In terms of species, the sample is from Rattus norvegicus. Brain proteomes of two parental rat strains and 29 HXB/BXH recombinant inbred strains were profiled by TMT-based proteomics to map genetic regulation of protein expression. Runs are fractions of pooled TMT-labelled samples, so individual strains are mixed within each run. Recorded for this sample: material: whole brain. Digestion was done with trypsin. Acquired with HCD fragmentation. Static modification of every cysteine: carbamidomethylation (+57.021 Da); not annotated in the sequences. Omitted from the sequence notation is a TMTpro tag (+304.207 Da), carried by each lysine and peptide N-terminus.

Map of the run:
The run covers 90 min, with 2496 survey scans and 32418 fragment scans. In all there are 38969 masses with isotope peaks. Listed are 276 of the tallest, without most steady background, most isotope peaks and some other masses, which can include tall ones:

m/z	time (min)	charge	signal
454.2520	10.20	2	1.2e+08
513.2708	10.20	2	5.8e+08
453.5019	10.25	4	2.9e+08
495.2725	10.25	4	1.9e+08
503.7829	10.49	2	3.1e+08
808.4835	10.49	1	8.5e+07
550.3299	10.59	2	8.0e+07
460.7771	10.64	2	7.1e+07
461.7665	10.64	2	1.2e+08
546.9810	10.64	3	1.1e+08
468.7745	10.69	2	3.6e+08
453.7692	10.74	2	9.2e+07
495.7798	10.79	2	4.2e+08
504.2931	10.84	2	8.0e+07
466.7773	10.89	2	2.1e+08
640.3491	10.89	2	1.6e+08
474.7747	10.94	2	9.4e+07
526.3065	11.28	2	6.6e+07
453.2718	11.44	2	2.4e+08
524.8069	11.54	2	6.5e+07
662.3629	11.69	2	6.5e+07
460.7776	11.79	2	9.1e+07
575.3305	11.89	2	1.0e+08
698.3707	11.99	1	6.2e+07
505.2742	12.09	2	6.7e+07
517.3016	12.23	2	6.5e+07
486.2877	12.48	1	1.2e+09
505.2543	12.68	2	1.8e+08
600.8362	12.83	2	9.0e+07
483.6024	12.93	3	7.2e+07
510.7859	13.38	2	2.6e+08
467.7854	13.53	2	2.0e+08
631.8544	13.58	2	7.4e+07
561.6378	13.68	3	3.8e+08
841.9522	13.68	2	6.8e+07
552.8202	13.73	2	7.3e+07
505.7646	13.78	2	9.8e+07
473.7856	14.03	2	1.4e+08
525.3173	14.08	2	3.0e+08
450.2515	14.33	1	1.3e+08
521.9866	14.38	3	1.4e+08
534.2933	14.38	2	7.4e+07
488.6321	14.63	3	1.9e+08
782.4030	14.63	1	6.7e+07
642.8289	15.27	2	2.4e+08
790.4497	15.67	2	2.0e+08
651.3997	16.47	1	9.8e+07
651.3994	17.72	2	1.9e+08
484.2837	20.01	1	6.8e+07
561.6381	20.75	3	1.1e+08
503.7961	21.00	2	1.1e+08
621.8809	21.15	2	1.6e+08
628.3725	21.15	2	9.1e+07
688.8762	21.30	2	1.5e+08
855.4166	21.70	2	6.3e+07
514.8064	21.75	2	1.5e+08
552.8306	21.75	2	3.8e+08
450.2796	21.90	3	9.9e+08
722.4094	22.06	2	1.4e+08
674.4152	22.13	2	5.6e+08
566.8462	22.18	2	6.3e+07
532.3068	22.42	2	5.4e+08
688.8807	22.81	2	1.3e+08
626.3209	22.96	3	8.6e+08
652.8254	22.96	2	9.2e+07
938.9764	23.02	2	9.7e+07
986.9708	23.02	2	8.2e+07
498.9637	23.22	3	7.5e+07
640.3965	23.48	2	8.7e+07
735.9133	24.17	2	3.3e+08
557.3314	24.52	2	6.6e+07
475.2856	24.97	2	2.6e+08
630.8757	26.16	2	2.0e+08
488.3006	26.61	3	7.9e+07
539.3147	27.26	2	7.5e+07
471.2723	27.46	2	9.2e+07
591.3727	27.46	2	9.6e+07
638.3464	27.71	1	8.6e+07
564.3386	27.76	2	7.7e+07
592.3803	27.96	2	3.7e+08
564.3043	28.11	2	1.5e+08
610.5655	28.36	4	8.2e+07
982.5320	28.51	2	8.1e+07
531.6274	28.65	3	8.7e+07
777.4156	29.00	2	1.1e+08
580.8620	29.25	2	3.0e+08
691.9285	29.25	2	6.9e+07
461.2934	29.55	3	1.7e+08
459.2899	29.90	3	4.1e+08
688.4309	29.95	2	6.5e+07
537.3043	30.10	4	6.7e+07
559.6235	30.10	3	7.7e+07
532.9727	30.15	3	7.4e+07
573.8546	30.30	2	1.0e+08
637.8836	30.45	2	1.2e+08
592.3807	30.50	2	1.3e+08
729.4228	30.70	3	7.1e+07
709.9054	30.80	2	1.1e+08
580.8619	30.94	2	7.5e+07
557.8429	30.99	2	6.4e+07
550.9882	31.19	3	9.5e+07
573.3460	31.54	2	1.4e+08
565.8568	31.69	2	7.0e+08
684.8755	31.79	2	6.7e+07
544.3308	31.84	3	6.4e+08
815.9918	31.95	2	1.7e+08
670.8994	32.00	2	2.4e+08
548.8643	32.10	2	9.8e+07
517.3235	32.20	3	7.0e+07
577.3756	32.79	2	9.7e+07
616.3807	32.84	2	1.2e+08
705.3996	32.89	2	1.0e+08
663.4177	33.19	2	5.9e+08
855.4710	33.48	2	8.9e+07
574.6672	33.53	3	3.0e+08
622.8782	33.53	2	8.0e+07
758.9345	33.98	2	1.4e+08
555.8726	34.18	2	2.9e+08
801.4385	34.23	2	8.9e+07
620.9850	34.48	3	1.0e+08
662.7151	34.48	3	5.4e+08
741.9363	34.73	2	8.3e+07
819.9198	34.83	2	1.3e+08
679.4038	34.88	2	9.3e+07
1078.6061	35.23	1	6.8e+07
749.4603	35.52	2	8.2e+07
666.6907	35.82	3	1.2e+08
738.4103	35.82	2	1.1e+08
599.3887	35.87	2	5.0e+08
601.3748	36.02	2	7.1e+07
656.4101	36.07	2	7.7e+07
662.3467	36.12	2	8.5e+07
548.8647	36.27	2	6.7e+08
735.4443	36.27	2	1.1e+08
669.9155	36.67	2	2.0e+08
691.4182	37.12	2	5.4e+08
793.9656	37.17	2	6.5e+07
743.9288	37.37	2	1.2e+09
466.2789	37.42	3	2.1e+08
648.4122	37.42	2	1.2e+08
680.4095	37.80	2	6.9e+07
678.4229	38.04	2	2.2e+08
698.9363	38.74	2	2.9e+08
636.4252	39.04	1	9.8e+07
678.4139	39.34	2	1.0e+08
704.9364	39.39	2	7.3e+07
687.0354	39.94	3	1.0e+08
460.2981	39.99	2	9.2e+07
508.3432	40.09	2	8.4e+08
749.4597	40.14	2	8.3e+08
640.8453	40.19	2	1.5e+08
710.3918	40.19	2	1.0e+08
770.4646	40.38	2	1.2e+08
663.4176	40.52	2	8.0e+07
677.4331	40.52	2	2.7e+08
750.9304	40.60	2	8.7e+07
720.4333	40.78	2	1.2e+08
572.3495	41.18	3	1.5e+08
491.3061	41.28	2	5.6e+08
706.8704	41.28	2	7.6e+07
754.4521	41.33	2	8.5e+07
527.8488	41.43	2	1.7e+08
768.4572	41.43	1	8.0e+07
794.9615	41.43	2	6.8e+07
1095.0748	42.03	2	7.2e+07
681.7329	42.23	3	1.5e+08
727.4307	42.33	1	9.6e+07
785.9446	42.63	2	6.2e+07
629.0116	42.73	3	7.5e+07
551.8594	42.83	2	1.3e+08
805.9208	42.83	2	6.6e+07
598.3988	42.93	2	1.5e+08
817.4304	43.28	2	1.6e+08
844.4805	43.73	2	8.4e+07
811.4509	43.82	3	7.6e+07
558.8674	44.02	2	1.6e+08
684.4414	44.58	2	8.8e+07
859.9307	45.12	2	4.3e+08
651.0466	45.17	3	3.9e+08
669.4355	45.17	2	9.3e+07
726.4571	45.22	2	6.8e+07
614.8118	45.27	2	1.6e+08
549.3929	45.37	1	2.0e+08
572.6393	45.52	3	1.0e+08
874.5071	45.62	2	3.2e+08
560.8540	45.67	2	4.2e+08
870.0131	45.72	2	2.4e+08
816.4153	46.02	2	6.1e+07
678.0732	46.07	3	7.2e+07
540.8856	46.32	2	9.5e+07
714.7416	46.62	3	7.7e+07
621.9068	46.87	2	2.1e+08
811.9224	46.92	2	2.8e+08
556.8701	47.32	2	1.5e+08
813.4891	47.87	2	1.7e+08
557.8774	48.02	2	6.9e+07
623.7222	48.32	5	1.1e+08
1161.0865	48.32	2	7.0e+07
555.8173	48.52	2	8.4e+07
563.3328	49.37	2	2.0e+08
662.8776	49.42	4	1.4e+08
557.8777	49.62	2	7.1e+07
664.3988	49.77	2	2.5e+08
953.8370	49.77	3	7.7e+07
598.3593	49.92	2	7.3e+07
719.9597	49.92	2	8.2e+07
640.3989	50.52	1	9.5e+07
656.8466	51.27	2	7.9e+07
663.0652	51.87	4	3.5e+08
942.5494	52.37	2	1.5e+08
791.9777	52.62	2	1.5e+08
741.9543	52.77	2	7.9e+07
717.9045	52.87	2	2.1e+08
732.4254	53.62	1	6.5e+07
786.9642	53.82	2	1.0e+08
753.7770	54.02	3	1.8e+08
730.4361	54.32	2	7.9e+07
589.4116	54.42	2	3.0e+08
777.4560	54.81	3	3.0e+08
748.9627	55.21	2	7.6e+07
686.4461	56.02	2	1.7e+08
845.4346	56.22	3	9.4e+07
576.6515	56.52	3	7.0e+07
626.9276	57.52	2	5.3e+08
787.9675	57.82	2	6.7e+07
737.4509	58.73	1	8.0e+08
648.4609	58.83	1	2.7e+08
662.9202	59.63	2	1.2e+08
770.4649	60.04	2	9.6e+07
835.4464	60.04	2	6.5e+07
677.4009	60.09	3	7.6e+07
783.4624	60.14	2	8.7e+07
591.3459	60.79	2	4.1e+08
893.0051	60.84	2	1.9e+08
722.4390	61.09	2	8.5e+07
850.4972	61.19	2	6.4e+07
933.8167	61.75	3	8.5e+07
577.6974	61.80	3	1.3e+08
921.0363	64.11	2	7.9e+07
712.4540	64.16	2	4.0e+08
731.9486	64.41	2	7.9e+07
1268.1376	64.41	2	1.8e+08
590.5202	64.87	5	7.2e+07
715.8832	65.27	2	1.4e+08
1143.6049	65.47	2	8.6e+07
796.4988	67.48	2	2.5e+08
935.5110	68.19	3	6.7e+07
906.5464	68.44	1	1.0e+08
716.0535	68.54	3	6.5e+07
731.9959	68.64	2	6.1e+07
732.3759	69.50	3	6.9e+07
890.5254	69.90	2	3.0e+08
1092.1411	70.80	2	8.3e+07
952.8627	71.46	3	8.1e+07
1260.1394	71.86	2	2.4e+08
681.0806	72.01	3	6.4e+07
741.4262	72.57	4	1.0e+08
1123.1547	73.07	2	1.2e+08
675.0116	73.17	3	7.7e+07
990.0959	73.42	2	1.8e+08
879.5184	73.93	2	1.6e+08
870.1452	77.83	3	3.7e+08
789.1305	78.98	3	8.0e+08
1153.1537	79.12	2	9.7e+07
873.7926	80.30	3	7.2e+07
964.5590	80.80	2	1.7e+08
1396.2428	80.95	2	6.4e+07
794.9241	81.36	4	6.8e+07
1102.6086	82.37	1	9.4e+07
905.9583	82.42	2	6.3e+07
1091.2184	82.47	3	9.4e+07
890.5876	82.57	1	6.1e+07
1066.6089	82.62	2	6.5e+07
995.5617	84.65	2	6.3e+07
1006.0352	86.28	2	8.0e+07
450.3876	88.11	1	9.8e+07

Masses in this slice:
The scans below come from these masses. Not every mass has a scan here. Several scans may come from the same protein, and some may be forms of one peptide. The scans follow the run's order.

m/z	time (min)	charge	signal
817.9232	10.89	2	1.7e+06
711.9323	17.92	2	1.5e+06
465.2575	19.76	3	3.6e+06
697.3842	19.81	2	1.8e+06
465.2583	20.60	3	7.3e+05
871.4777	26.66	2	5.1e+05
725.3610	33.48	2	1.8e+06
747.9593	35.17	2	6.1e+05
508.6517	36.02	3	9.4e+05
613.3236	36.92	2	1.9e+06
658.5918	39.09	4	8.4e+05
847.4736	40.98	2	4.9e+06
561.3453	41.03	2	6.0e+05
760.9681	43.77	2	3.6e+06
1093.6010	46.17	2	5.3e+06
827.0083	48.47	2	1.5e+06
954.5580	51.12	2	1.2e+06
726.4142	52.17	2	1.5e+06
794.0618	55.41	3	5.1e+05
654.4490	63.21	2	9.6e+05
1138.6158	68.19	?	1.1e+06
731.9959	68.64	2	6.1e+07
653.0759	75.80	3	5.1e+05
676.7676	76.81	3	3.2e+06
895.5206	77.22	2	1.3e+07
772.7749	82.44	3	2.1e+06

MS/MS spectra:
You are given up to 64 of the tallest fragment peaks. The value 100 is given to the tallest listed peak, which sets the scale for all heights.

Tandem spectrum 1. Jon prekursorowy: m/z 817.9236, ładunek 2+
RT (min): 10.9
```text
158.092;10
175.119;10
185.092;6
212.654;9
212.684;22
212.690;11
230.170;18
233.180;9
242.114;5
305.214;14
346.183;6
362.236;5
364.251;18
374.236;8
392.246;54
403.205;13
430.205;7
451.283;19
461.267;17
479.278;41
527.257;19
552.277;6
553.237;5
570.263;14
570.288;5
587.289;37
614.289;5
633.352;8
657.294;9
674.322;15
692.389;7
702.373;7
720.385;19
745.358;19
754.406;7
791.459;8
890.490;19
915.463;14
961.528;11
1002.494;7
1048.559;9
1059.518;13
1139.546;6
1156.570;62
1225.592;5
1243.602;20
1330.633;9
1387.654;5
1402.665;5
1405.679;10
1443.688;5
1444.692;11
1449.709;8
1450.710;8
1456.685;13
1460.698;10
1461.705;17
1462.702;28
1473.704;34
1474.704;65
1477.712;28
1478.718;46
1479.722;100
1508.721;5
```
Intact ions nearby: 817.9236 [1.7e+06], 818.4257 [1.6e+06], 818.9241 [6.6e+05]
Ranking: {"SSPGSVAASPSGGGGR": "99%"}
Protein: Oxysterol-binding protein (Osbpl10, F1LWM8)
What each peak is:
mz,ion
158.092,y1-NH3
175.119,y1
185.092,internal SP
242.114,internal SPG
305.214,cleaved tag
346.183,y4
364.251,a1
392.246,b1
403.205,y5
451.283,a2
461.267,b2-H2O
479.278,b2
570.263,y7-NH3
587.289,y7
633.352,b4
657.294,y8-NH3
674.322,y8
692.389,a5
702.373,b5-H2O
720.385,b5
745.358,y9
890.490,b7
915.463,y11
961.528,b8
1002.494,y12
1048.559,b9
1059.518,y13
1139.546,y14-NH3
1156.570,y14
1225.592,y15-H2O
1243.602,y15

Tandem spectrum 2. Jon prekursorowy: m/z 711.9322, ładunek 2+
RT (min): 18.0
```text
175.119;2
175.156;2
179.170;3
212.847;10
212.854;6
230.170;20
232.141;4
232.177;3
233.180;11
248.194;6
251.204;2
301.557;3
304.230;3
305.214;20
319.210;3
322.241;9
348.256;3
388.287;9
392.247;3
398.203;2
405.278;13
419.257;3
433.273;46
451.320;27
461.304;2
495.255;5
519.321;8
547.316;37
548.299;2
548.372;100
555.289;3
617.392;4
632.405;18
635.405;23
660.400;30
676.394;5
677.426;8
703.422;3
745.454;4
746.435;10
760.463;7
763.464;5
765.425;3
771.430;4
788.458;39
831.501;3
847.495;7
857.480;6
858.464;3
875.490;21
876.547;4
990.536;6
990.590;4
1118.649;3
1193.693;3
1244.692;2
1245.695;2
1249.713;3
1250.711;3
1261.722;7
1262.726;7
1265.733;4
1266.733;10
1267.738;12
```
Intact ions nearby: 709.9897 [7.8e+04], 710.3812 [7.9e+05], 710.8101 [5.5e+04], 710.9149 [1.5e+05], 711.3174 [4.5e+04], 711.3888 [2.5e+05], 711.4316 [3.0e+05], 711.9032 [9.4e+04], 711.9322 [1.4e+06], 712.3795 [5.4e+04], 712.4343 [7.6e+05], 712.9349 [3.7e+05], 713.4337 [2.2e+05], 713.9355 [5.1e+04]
Ranking: {"QNLQSPK": "99%"}
Protein: Nitric oxide synthase 1 (Nos1, P29476)
What each peak is:
mz,ion
305.214,cleaved tag
405.278,a1
433.273,b1
451.320,y1
519.321,a2
547.316,b2
548.372,y2
617.392,y3-H2O
632.405,a3
635.405,y3
660.400,b3
703.422,prec-NH3²⁺
745.454,y4-H2O
746.435,y4-NH3
760.463,a4
763.464,y4
771.430,b4-NH3
788.458,b4
847.495,a5
857.480,b5-H2O
858.464,b5-NH3
875.490,b5
876.547,y5
990.590,y6

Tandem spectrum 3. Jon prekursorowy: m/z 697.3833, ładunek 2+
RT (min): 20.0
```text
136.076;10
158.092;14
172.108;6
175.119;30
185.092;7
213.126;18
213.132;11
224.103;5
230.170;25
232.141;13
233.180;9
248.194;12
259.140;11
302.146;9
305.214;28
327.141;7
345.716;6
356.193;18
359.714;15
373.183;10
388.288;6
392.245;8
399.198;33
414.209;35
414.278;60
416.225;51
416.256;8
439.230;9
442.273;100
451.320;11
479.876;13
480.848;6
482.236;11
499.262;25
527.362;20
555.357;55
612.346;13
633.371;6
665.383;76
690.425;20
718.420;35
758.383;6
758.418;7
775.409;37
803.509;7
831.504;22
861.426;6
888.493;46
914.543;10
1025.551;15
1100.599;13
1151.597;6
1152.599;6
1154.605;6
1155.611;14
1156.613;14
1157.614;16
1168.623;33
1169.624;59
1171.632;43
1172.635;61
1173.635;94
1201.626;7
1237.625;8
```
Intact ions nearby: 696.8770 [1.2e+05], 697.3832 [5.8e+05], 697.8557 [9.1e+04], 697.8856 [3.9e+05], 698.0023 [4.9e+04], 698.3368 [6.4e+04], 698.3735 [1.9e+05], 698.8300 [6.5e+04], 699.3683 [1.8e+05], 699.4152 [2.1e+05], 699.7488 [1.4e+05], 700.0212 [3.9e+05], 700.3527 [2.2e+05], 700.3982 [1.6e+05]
Ranking: {"HIYLM[+15.9949]PSGR": "99%"}
Protein: Aspartate aminotransferase, cytoplasmic (Got1, P13221)
What each peak is:
mz,ion
136.076,immonium Y
158.092,y1-NH3
175.119,y1
232.141,y2
302.146,y3-NH3
305.214,cleaved tag
399.198,y4-NH3
414.278,a1
416.225,y4
416.256,b4²⁺
442.273,b1
499.262,y5-CH4SO
527.362,a2
555.357,b2
612.346,y6-CH4SO
665.383,prec-CH4SO²⁺
690.425,a3
718.420,b3
775.409,y7-CH4SO
803.509,a4
831.504,b4
888.493,y8-CH4SO
914.543,b5-CH4SO
1201.626,b8-H2O

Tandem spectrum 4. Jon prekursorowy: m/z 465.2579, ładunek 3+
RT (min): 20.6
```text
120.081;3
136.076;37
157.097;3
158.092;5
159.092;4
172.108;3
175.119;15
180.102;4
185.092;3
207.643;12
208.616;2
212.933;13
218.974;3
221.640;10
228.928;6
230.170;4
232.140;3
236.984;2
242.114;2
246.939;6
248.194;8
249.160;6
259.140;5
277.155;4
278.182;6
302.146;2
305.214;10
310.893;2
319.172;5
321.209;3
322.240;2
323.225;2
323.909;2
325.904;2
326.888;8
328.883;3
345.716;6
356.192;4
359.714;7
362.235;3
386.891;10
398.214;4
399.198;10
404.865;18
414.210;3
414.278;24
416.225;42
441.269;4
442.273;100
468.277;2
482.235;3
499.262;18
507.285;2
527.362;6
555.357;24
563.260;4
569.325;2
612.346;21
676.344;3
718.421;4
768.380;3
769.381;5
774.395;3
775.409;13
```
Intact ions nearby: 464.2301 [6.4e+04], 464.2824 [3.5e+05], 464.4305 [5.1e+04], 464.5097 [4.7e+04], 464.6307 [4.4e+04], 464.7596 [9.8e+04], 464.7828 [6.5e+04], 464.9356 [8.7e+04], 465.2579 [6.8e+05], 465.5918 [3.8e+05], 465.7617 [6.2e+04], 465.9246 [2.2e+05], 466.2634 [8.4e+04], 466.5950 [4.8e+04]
The same neutral mass as scan 3, at another charge. The peaks in common include that scan's b1, b2, b3, y1, y2 and y4.
Ranking: {"HIYLM[+15.9949]PSGR": "99%"}
Protein: Aspartate aminotransferase, cytoplasmic (Got1, P13221)
What each peak is:
mz,ion
136.076,immonium Y
157.097,internal PS-CO
158.092,y1-NH3
175.119,y1
185.092,internal PS
208.616,y4²⁺
221.640,b1²⁺
232.140,y2
242.114,internal PSG
249.160,internal IY-CO
277.155,internal IY
278.182,b2²⁺
302.146,y3-NH3
305.214,cleaved tag
319.172,y3
359.714,b3²⁺
398.214,y4-H2O
399.198,y4-NH3
414.278,a1
416.225,y4
442.273,b1
499.262,y5-CH4SO
527.362,a2
555.357,b2
563.260,y5
612.346,y6-CH4SO
676.344,y6
718.421,b3
775.409,y7-CH4SO

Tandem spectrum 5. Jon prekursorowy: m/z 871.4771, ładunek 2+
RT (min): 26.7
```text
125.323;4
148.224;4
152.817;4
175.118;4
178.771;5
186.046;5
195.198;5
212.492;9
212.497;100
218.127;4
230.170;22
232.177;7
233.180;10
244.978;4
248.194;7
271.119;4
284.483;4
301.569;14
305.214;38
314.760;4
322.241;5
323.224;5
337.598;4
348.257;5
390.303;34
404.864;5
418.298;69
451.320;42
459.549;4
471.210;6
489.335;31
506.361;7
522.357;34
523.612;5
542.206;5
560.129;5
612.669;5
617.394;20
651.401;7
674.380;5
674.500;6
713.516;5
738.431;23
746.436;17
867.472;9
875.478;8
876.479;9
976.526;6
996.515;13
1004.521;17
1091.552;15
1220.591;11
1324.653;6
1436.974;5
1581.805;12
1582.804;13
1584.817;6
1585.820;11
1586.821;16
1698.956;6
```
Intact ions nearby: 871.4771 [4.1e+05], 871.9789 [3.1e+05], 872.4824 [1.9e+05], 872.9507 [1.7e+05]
Ranking: {"LAQEEESEAK": "99%"}
Protein: Pescadillo homolog (Pes1, Q3B8N8)
What each peak is:
mz,ion
305.214,cleaved tag
390.303,a1
418.298,b1
451.320,y1
489.335,b2
522.357,y2
617.394,b3
651.401,y3
738.431,y4
746.436,b4
867.472,y5
875.478,b5
976.526,a6
996.515,y6
1004.521,b6
1091.552,b7
1220.591,b8
1324.653,y9

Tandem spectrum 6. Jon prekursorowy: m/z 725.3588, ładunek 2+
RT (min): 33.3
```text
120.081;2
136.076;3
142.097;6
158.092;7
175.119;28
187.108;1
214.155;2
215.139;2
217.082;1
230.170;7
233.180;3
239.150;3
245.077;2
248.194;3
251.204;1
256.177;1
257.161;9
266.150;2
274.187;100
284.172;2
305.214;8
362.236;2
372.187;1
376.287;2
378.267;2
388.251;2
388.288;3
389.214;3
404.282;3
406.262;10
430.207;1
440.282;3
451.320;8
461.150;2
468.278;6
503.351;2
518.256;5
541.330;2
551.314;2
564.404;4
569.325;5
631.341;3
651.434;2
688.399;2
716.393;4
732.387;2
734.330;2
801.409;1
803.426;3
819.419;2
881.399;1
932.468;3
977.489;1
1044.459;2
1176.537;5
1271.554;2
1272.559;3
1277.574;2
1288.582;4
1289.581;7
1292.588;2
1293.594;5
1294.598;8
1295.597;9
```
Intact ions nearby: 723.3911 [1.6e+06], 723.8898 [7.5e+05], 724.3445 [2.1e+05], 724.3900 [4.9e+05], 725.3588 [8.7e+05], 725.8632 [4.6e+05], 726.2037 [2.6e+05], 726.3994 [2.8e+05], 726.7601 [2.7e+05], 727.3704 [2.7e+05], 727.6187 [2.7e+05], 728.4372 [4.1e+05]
Ranking: {"TYFSEEDVR": "90%"}
Protein: NLR family member X1 (Nlrx1, Q5FVQ8)
What each peak is:
mz,ion
120.081,immonium F
136.076,immonium Y
158.092,y1-NH3
175.119,y1
217.082,internal SE
245.077,internal ED
256.177,y2-H2O
257.161,y2-NH3
274.187,y2
305.214,cleaved tag
372.187,y3-NH3
378.267,a1
389.214,y3
406.262,b1
461.150,internal SEED
518.256,y4
541.330,a2
551.314,b2-H2O
569.325,b2
688.399,a3
716.393,b3
734.330,y6
803.426,b4
881.399,y7
932.468,b5
1044.459,y8
1176.537,b7

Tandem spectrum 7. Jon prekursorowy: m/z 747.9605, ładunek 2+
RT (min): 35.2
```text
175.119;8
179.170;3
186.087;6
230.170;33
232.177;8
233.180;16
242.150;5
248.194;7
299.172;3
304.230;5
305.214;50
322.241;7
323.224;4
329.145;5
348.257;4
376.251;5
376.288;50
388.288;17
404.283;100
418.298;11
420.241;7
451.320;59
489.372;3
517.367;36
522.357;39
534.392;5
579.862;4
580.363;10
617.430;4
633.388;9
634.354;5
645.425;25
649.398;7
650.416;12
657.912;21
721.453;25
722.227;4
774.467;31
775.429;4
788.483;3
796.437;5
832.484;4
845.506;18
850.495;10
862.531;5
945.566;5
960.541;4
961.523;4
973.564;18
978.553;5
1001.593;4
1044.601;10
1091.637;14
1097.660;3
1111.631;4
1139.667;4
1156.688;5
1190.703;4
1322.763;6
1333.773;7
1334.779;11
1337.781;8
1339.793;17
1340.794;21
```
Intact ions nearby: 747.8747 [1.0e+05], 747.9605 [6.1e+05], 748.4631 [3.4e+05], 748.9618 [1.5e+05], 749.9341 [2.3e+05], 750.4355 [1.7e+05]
Ranking: {"VLQEAQAK": "99%"}
Protein: Transmembrane 6 superfamily member 1 (Tm6sf1, A0A8I5XWV4)
What each peak is:
mz,ion
242.150,internal LQ
305.214,cleaved tag
329.145,internal QEA
376.288,a1
404.283,b1
451.320,y1
489.372,a2
517.367,b2
522.357,y2
617.430,a3
633.388,y3-NH3
645.425,b3
650.416,y3
721.453,y4
774.467,b4
832.484,y5-H2O
845.506,b5
850.495,y5
945.566,a6
960.541,y6-H2O
961.523,y6-NH3
973.564,b6
978.553,y6
1044.601,b7
1091.637,y7

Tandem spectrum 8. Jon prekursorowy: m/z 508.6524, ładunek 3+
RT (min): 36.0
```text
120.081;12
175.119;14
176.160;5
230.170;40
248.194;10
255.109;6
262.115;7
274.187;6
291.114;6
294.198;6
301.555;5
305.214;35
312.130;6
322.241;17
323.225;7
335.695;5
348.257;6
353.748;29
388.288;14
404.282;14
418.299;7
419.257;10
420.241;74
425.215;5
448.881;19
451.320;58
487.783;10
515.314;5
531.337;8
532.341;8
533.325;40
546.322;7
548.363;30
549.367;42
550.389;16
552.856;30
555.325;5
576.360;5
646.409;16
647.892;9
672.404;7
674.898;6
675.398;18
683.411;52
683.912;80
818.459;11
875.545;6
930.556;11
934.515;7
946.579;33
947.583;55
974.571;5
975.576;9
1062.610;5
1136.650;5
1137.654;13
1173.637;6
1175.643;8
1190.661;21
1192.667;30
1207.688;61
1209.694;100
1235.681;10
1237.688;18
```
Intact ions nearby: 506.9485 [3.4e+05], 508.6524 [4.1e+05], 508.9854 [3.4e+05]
Ranking: {"DILGDRVK": "99%"}
Protein: Amine oxidase [flavin-containing] B (Maob, P19643)
What each peak is:
mz,ion
305.214,cleaved tag
353.748,y3²⁺
420.241,b1
451.320,y1
487.783,b6²⁺
515.314,b2-H2O
533.325,b2
550.389,y2
552.856,y7²⁺
646.409,b3
818.459,b5

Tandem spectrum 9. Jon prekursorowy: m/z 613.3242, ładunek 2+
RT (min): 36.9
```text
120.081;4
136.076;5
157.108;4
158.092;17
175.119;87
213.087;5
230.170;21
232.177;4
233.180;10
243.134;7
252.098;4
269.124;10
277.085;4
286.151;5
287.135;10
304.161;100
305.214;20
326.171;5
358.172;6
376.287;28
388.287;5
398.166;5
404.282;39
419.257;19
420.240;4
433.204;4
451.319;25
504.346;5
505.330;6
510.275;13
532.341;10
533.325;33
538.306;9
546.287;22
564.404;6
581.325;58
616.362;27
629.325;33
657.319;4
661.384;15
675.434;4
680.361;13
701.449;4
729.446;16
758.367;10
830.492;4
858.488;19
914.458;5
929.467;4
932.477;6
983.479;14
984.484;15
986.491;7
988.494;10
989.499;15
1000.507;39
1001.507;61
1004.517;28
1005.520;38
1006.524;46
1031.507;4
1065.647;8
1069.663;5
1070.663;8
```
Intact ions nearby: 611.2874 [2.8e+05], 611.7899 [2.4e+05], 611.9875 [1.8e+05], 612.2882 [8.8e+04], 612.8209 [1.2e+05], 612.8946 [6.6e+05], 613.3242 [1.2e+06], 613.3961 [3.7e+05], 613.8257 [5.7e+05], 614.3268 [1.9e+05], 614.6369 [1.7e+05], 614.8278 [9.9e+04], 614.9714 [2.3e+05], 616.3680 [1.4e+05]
Ranking: {"VEM[+15.9949]LEER": "99%"}
Protein: Nitric oxide synthase 1 (Nos1, P29476)
What each peak is:
mz,ion
157.108,y1-H2O
158.092,y1-NH3
175.119,y1
286.151,y2-H2O
287.135,y2-NH3
304.161,y2
305.214,cleaved tag
376.287,a1
404.282,b1
433.204,y3
505.330,a2
533.325,b2
546.287,y4
581.325,prec-CH4SO²⁺
616.362,b3-CH4SO
629.325,y5-CH4SO
680.361,b3
729.446,b4-CH4SO
758.367,y6-CH4SO
858.488,b5-CH4SO

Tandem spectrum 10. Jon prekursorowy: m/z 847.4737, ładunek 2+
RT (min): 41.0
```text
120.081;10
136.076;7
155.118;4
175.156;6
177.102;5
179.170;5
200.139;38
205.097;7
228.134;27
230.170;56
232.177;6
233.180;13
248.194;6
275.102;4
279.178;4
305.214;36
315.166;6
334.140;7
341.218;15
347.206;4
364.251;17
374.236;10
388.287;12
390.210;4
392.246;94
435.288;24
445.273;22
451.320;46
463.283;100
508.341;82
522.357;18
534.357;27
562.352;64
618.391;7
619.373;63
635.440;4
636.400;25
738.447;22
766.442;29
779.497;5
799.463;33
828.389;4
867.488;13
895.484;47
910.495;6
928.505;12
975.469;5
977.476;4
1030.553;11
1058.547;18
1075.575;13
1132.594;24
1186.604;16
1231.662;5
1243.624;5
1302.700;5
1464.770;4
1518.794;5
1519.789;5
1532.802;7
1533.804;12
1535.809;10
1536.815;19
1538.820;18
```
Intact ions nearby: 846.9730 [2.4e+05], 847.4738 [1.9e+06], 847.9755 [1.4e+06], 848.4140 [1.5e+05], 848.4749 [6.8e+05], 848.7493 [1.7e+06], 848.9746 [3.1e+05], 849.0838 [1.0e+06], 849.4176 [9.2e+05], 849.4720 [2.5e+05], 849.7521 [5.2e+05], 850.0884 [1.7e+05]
Ranking: {"SAVGFEYQGK": "99%"}
Protein: Src substrate cortactin (Cttn, Q66HL2)
What each peak is:
mz,ion
120.081,immonium F
136.076,immonium Y
177.102,internal GF-CO
205.097,internal GF
228.134,internal AVG
305.214,cleaved tag
334.140,internal GFE
364.251,a1
392.246,b1
435.288,a2
445.273,b2-H2O
451.320,y1
463.283,b2
508.341,y2
534.357,a3
562.352,b3
618.391,y3-H2O
619.373,b4
636.400,y3
738.447,a5
766.442,b5
799.463,y4
867.488,a6
895.484,b6
910.495,y5-H2O
928.505,y5
1030.553,a7
1058.547,b7
1075.575,y6
1132.594,y7
1186.604,b8
1231.662,y8
1243.624,b9
1302.700,y9

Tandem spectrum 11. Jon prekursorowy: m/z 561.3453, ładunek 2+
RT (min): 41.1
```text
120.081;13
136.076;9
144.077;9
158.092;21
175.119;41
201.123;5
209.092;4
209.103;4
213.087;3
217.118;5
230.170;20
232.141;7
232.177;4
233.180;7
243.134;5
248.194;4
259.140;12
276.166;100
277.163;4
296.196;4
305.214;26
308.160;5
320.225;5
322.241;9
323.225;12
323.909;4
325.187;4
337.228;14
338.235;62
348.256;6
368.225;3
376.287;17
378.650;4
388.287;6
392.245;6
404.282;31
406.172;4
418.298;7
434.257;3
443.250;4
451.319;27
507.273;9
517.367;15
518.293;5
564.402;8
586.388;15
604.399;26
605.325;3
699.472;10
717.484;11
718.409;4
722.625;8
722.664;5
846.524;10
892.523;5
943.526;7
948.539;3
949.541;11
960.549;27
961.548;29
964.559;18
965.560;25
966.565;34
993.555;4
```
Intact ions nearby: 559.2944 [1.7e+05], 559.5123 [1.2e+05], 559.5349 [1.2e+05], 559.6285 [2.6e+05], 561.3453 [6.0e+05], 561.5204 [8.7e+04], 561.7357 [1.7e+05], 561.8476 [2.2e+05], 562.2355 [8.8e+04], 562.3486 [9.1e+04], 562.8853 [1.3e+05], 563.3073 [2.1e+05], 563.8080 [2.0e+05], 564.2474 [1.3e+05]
Ranking: {"VLSLETR": "50%", "VLSIETR": "50%"}
I/L variants: identical fragment masses.
Protein: Noelin-3 (Olfm3, P63057)
What each peak is (first sequence):
mz,ion
158.092,y1-NH3
175.119,y1
259.140,y2-NH3
276.166,y2
305.214,cleaved tag
376.287,a1
404.282,b1
443.250,internal LSLE
517.367,b2
518.293,y4
586.388,b3-H2O
604.399,b3
605.325,y5
699.472,b4-H2O
717.484,b4
718.409,y6
846.524,b5

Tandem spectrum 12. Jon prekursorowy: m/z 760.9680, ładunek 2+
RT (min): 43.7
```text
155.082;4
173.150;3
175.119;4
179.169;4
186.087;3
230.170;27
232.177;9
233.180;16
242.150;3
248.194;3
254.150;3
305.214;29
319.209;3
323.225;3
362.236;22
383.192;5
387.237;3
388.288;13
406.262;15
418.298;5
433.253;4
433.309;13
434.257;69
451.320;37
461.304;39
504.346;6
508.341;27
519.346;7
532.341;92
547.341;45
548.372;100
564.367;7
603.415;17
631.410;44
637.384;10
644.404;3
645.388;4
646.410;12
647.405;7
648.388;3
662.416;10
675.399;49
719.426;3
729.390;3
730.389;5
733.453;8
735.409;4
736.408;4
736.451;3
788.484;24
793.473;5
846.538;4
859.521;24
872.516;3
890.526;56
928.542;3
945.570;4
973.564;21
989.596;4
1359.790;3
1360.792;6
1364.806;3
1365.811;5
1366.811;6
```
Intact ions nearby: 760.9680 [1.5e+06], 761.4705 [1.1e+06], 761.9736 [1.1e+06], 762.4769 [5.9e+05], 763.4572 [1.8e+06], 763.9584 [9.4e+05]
Ranking: {"IEQLANPK": "99%"}
Protein: Sodium- and chloride-dependent transporter XTRP3 (Slc6a20, Q64093)
What each peak is:
mz,ion
305.214,cleaved tag
418.298,b1
433.309,y1-H2O
451.320,y1
519.346,a2
547.341,b2
548.372,y2
644.404,y3-H2O
645.388,y3-NH3
647.405,a3
662.416,y3
675.399,b3
733.453,y4
788.484,b4
846.538,y5
859.521,b5
945.570,a6
973.564,b6

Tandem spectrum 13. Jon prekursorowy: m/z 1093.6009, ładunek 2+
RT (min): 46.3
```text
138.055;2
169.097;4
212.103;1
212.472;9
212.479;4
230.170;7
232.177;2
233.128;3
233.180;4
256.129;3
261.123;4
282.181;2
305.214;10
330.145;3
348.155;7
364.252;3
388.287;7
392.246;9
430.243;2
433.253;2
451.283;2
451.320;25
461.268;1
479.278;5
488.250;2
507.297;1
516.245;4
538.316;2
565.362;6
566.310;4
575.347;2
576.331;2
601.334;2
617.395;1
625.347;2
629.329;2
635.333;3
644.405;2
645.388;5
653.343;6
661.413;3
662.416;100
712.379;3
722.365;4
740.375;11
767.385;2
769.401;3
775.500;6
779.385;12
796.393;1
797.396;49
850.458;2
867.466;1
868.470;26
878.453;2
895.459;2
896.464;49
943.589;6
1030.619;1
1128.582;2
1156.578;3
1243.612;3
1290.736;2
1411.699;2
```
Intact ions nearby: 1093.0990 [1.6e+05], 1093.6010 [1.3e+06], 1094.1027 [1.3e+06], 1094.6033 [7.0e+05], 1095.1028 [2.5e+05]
Ranking: {"SSSSSGVPYSPAIPNK": "99%"}
Protein: Exocyst complex component 7 (Exoc7, O54922)
What each peak is:
mz,ion
169.097,internal PA
212.103,internal PN
233.128,internal PY-CO
256.129,internal SPA
261.123,internal PY
282.181,internal PAI
305.214,cleaved tag
330.145,internal PYS-H2O
348.155,internal PYS
364.252,a1
392.246,b1
451.283,a2
451.320,y1
461.268,b2-H2O
479.278,b2
516.245,internal PYSPA
538.316,a3
565.362,y2
566.310,b3
625.347,a4
629.329,internal PYSPAI
635.333,b4-H2O
644.405,y3-H2O
645.388,y3-NH3
653.343,b4
662.416,y3
712.379,a5
722.365,b5-H2O
740.375,b5
769.401,a6
775.500,y4
779.385,b6-H2O
797.396,b6
868.470,a7
878.453,b7-H2O
896.464,b7
943.589,y6
1030.619,y7
1128.582,a9
1156.578,b9
1243.612,b10
1290.736,y9
1411.699,b12

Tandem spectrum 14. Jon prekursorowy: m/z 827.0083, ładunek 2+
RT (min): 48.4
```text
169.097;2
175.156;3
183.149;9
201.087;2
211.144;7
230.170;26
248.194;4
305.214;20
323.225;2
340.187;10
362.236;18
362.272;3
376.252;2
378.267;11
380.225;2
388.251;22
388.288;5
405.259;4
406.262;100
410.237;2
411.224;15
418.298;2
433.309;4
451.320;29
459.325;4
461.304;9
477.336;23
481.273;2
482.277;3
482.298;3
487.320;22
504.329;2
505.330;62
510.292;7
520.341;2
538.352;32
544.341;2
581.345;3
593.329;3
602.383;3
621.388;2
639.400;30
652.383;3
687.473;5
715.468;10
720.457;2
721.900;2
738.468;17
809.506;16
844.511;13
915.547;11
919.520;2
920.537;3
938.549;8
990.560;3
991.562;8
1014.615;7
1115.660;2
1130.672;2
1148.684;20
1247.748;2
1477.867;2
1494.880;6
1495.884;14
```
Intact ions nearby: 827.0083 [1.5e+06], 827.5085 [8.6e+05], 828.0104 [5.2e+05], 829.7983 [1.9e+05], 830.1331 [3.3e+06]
Ranking: {"TVPIEAVTSK": "99%"}
Protein: Src substrate cortactin (Cttn, Q66HL2)
What each peak is:
mz,ion
183.149,internal PI-CO
201.087,internal EA
211.144,internal PI
305.214,cleaved tag
340.187,internal PIE
378.267,a1
405.259,y5²⁺
406.262,b1
411.224,internal PIEA
433.309,y1-H2O
451.320,y1
477.336,a2
487.320,b2-H2O
505.330,b2
510.292,internal PIEAV
520.341,y2-H2O
538.352,y2
602.383,b3
621.388,y3-H2O
639.400,y3
687.473,a4
715.468,b4
720.457,y4-H2O
738.468,y4
809.506,y5
844.511,b5
915.547,b6
920.537,y6-H2O
938.549,y6
1014.615,b7
1115.660,b8
1130.672,y8-H2O
1148.684,y8
1247.748,y9

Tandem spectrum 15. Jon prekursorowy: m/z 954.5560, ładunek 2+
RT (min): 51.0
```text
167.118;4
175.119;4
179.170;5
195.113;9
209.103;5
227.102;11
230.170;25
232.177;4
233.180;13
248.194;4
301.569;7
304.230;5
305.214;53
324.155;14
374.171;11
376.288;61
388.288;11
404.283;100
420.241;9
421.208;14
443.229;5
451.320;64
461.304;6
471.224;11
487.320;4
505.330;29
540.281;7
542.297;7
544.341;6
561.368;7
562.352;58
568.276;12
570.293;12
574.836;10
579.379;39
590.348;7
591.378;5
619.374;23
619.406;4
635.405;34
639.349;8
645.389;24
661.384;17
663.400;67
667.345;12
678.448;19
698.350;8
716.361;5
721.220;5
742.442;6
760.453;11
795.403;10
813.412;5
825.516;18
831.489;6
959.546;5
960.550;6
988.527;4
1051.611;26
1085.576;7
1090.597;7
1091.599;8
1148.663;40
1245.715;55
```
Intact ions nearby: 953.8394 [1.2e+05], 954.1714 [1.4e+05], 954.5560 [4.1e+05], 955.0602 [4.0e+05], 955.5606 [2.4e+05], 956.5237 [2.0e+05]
Ranking: {"VTGTPPPEFVQK": "99%"}
Protein: Mitogen-activated protein kinase 12 (Mapk12, Q63538)
What each peak is:
mz,ion
167.118,internal PP-CO
195.113,internal PP
227.102,internal PE
305.214,cleaved tag
324.155,internal PPE
374.171,internal PEF
376.288,a1
404.283,b1
421.208,internal PPPE
451.320,y1
471.224,internal PPEF
487.320,b2-H2O
505.330,b2
544.341,b3-H2O
561.368,y2-H2O
562.352,b3
568.276,internal PPPEF
570.293,internal PPEFV
574.836,y7²⁺
579.379,y2
635.405,a4
645.389,b4-H2O
663.400,b4
667.345,internal PPPEFV
678.448,y3
698.350,internal PPEFVQ
742.442,b5-H2O
760.453,b5
825.516,y4
1051.611,y6
1148.663,y7
1245.715,y8

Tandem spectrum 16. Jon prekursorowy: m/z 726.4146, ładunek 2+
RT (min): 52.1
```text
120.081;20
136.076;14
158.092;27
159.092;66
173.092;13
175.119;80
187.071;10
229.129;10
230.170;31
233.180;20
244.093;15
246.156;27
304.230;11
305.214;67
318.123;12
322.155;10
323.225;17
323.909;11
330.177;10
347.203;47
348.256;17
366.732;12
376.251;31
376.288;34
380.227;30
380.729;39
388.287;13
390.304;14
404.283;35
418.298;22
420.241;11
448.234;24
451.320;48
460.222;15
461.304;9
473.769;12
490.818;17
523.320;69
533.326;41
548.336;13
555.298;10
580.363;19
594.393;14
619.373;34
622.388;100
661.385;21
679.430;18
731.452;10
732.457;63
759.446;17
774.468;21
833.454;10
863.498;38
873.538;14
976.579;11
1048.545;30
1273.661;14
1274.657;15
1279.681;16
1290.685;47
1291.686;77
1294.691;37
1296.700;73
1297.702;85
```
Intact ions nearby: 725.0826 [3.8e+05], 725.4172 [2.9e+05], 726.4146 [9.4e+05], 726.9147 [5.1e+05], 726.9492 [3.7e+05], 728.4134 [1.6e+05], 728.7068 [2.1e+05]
Ranking: {"VGSALMIETAR": "99%"}
Protein: Calcium-independent phospholipase A2-gamma (Pnpla8, D3ZRC4)
What each peak is:
mz,ion
158.092,y1-NH3
175.119,y1
229.129,y2-NH3
246.156,y2
305.214,cleaved tag
330.177,y3-NH3
347.203,y3
376.288,a1
404.283,b1
461.304,b2
548.336,b3
619.373,b4
732.457,b5
833.454,y7
863.498,b6
976.579,b7
1048.545,y10

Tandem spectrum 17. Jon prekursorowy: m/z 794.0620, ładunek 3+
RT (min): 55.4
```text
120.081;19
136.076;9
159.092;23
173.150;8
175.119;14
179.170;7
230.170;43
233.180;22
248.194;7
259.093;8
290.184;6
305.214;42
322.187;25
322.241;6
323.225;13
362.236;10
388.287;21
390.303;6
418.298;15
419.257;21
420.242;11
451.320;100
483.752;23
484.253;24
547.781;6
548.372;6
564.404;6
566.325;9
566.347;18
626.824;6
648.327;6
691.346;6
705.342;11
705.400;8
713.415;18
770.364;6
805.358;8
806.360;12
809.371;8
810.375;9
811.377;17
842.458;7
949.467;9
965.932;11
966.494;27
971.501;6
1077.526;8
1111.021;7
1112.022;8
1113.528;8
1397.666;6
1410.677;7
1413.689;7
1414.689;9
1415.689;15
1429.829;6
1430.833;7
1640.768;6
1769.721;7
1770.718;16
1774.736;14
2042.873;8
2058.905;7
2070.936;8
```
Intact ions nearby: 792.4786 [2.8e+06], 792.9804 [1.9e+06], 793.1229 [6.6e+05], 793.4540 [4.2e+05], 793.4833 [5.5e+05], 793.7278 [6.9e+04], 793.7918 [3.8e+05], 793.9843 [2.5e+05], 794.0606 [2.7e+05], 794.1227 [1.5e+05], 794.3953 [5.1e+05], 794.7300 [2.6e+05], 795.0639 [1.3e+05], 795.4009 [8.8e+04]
Ranking: {"GGFREDQWEEEFDK": "99%"}
Protein: Tetratricopeptide repeat domain 4 (Ttc4, A0A8I5ZKD6)
What each peak is:
mz,ion
120.081,immonium F
159.092,immonium W
259.093,internal EE
305.214,cleaved tag
362.236,b1
419.257,b2
451.320,y1
483.752,b6²⁺
484.253,b6²⁺ iso1
547.781,b7²⁺
566.325,b3
566.347,y2
705.342,b9²⁺
705.400,b4-NH3
713.415,y3
842.458,y4
949.467,b6-NH3
966.494,b6
971.501,y5
1077.526,b7-NH3
1397.666,y8-NH3
1414.689,y8

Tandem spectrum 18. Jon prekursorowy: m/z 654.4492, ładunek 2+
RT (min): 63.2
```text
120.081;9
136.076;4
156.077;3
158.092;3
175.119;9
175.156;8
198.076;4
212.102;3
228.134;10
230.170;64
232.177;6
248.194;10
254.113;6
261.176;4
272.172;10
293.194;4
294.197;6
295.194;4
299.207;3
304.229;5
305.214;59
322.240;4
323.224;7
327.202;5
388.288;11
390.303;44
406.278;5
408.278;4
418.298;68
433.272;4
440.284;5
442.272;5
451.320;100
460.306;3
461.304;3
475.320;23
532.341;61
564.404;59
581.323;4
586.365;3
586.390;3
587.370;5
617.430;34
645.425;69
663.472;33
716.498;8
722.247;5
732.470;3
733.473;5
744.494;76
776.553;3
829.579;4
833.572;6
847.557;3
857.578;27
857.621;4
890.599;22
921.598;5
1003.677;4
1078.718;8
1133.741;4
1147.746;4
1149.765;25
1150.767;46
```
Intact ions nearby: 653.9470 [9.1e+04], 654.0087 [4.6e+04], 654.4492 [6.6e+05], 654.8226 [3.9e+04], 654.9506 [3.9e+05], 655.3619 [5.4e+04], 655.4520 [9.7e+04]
Ranking: {"LGGIVLK": "99%"}
Protein: Sacsin (Sacs, D4A1D3)
What each peak is:
mz,ion
228.134,internal GGI
305.214,cleaved tag
327.202,internal GGIV
390.303,a1
418.298,b1
451.320,y1
475.320,b2
532.341,b3
564.404,y2
617.430,a4
645.425,b4
663.472,y3
716.498,a5
744.494,b5
776.553,y4
829.579,a6
833.572,y5
857.578,b6
890.599,y6

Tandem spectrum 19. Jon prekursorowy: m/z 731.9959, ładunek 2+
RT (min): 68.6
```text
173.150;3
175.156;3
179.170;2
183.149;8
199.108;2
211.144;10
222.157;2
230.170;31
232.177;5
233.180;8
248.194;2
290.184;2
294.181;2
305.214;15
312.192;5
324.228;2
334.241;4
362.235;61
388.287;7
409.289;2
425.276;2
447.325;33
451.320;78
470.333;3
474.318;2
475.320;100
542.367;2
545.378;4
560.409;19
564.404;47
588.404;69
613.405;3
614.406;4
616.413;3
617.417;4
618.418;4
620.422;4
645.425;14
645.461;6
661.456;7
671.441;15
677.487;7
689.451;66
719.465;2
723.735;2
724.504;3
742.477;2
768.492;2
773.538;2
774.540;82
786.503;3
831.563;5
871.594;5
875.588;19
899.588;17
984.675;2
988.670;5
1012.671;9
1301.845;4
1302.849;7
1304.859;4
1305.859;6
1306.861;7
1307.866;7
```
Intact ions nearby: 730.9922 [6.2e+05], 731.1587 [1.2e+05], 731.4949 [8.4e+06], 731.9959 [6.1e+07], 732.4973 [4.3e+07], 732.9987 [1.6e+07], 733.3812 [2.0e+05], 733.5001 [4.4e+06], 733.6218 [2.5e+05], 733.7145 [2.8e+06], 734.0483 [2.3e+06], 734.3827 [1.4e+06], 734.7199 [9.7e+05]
Ranking: {"GLITPIIK": "99%"}
Protein: Ac1164 (Pdhx, Q7TQ85)
What each peak is:
mz,ion
183.149,internal PI-CO
199.108,internal TP
211.144,internal PI
294.181,internal ITP-H2O
305.214,cleaved tag
312.192,internal ITP
324.228,internal PII
334.241,a1
362.235,b1
425.276,internal LITP
447.325,a2
451.320,y1
475.320,b2
560.409,a3
564.404,y2
588.404,b3
661.456,a4
671.441,b4-H2O
677.487,y3
689.451,b4
768.492,b5-H2O
774.540,y4
786.503,b5
871.594,a6
875.588,y5
899.588,b6
984.675,a7
988.670,y6
1012.671,b7

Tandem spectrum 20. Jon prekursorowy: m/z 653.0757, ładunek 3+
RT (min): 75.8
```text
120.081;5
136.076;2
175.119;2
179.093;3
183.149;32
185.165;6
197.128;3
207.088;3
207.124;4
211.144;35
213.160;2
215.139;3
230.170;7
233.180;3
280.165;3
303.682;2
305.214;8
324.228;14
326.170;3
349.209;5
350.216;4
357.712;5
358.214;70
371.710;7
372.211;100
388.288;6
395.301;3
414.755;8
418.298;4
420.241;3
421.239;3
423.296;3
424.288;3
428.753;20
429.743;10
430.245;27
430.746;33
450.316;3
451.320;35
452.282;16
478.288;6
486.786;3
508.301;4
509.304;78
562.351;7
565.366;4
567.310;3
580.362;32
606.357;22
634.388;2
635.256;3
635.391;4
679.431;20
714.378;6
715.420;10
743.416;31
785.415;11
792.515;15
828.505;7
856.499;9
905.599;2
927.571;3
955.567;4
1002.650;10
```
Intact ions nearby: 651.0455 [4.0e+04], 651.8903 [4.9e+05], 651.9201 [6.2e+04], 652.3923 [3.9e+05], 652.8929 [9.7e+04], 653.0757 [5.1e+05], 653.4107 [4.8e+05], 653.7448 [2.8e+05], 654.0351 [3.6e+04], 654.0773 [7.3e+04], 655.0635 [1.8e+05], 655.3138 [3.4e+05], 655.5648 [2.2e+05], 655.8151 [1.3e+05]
Ranking: {"FGPHLVPILVEK": "99%"}
Protein: Rho GTPase activating protein 25 (Arhgap25, A0A8I6A5M6)
What each peak is:
mz,ion
120.081,immonium F
183.149,internal PI-CO
185.165,internal LV-CO
197.128,internal VP
211.144,internal PI
213.160,internal LV
305.214,cleaved tag
324.228,internal PIL
350.216,internal HLV
372.211,b4²⁺
423.296,internal LVPI
424.288,a1
428.753,b5²⁺
451.320,y1
452.282,b1
478.288,b6²⁺
509.304,b2
562.351,y2-H2O
580.362,y2
606.357,b3
679.431,y3
715.420,a4
743.416,b4
792.515,y4
828.505,a5
856.499,b5
905.599,y5
927.571,a6
955.567,b6
1002.650,y6

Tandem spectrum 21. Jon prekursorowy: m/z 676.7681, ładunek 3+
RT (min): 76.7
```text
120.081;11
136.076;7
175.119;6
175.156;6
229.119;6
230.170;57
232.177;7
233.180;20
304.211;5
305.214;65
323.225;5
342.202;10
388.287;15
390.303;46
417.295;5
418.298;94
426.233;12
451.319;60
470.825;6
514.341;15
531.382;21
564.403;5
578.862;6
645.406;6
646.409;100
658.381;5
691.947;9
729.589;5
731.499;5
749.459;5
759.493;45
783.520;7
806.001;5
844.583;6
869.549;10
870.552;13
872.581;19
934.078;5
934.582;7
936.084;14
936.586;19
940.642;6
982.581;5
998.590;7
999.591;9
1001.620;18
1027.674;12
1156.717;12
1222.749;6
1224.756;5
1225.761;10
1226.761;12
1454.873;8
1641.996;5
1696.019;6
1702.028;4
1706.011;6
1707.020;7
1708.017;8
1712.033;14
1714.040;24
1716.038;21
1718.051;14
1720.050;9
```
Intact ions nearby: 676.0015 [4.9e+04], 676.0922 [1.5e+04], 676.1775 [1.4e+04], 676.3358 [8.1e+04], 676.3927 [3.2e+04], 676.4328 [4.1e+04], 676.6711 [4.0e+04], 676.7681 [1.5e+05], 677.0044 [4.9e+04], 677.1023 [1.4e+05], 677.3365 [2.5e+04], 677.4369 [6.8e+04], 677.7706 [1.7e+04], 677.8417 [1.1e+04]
Ranking: {"ILDLIESGKK": "99%"}
Protein: Aldehyde dehydrogenase 1A1 (Aldh1a1, P51647) (or a close relative)
What each peak is:
mz,ion
229.119,internal LD
305.214,cleaved tag
342.202,internal LDL
390.303,a1
418.298,b1
451.319,y1
470.825,y3²⁺
514.341,y4²⁺
531.382,b2
578.862,y5²⁺
646.409,b3
691.947,y7²⁺
731.499,a4
749.459,y8²⁺
759.493,b4
806.001,y9²⁺
844.583,a5
872.581,b5
940.642,y3
1001.620,b6
1027.674,y4
1156.717,y5

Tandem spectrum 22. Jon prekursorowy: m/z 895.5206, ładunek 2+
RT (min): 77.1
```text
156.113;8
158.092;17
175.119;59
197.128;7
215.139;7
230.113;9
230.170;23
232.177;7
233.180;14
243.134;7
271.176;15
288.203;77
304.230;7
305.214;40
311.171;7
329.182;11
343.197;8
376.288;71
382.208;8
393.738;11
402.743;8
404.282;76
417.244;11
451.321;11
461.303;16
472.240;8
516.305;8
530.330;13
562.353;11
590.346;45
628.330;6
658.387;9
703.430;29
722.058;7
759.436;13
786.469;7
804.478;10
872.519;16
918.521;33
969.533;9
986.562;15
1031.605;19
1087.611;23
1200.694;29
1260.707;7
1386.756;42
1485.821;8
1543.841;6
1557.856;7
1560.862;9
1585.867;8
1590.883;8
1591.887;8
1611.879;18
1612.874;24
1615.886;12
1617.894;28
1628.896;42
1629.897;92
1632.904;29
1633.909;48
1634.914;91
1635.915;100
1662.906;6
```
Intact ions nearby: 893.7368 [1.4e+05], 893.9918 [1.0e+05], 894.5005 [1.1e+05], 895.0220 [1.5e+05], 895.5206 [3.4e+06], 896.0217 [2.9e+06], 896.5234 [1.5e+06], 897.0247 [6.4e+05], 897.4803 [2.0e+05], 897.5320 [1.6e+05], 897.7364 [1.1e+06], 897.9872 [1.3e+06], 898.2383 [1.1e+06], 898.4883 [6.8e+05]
Ranking: {"VGELTNLTQIELR": "99%"}
Protein: Volume-regulated anion channel subunit LRRC8A (Lrrc8a, Q4V8I7)
What each peak is:
mz,ion
158.092,y1-NH3
175.119,y1
197.128,internal LT-H2O
215.139,internal LT
230.113,internal TQ
243.134,internal EL
271.176,y2-NH3
288.203,y2
305.214,cleaved tag
311.171,internal LTN-H2O
329.182,internal LTN
343.197,internal LTQ
376.288,a1
404.282,b1
417.244,y3
461.303,b2
472.240,internal TQIE
530.330,y4
562.353,a3
590.346,b3
658.387,y5
703.430,b4
759.436,y6
786.469,b5-H2O
804.478,b5
872.519,y7
918.521,b6
969.533,y8-NH3
986.562,y8
1031.605,b7
1087.611,y9
1200.694,y10
1260.707,b9
1386.756,y12
1485.821,b11-NH3

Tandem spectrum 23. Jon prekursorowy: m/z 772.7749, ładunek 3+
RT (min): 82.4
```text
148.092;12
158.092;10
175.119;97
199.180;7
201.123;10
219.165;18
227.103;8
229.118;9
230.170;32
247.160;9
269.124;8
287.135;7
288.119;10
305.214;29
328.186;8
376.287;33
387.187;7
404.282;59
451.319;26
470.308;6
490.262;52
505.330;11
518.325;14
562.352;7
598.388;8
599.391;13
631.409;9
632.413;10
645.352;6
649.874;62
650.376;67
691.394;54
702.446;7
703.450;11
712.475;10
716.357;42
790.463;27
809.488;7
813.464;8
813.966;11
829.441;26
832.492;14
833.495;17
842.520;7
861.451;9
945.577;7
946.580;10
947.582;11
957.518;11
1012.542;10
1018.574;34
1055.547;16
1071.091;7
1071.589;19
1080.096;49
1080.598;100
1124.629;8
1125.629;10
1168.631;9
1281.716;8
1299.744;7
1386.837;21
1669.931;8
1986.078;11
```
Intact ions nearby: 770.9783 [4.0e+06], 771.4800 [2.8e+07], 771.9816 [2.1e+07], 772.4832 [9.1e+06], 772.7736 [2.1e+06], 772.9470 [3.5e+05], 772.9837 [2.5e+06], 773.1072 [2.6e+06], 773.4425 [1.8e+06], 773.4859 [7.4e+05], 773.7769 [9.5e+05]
Ranking: {"VTGEVLDILSRLPESVER": "99%"}
Protein: Flotillin-1 (Flot1, Q9Z1E1)
What each peak is:
mz,ion
158.092,y1-NH3
175.119,y1
201.123,internal LS
227.103,internal PE
229.118,internal EV
287.135,y2-NH3
288.119,internal TGE
305.214,cleaved tag
328.186,internal VLD
376.287,a1
387.187,internal TGEV
404.282,b1
470.308,internal ILSR
490.262,y4
505.330,b2
562.352,b3
649.874,y11²⁺
650.376,y11²⁺ iso1
691.394,b4
716.357,y6
790.463,b5
813.464,y14²⁺
813.966,y14²⁺ iso1
829.441,y7
1018.574,b7
1055.547,y9-NH3
1168.631,y10-NH3
1281.716,y11-NH3

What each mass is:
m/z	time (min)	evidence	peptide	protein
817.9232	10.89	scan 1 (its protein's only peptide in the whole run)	SSPGSVAASPSGGGGR	Osbpl10 (rests on one peptide)
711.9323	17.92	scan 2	QNLQSPK	Nos1
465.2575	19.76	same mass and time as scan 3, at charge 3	HIYLM[+15.9949]PSGR	Got1
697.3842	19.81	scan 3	HIYLM[+15.9949]PSGR	Got1
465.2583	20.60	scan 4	HIYLM[+15.9949]PSGR	Got1
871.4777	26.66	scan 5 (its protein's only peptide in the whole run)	LAQEEESEAK	Pes1 (rests on one peptide)
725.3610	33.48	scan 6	TYFSEEDVR	Nlrx1
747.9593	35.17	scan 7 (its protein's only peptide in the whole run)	VLQEAQAK	Tm6sf1 (rests on one peptide)
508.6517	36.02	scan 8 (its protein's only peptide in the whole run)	DILGDRVK	Maob (rests on one peptide)
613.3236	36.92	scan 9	VEM[+15.9949]LEER	Nos1
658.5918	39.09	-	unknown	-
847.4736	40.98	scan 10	SAVGFEYQGK	Cttn
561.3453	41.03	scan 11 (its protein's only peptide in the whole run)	VLSLETR (I or L uncertain)	Olfm3 (rests on one peptide)
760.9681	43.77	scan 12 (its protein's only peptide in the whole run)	IEQLANPK	Slc6a20 (rests on one peptide)
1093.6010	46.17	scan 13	SSSSSGVPYSPAIPNK	Exoc7
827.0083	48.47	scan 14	TVPIEAVTSK	Cttn
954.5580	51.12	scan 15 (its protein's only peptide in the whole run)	VTGTPPPEFVQK	Mapk12 (rests on one peptide)
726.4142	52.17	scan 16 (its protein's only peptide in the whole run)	VGSALMIETAR	Pnpla8 (rests on one peptide)
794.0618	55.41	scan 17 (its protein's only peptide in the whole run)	GGFREDQWEEEFDK	Ttc4 (rests on one peptide)
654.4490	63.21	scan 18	LGGIVLK	Sacs
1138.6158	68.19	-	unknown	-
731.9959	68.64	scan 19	GLITPIIK	Pdhx
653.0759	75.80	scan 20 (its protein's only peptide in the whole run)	FGPHLVPILVEK	Arhgap25 (rests on one peptide)
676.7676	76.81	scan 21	ILDLIESGKK	Aldh1a1 (or a close relative)
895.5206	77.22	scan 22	VGELTNLTQIELR	Lrrc8a
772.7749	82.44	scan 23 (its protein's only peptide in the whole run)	VTGEVLDILSRLPESVER	Flot1 (rests on one peptide)

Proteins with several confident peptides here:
- Scans 2 and 9: 2 peptides of Nitric oxide synthase 1 (Nos1, P29476). These scans cover residues 1001-1007 and 1063-1069 of its 1429 residues.
- Scans 10 and 14: 2 peptides of Src substrate cortactin (Cttn, Q66HL2). These scans cover residues 135-144 and 300-309 of its 509 residues.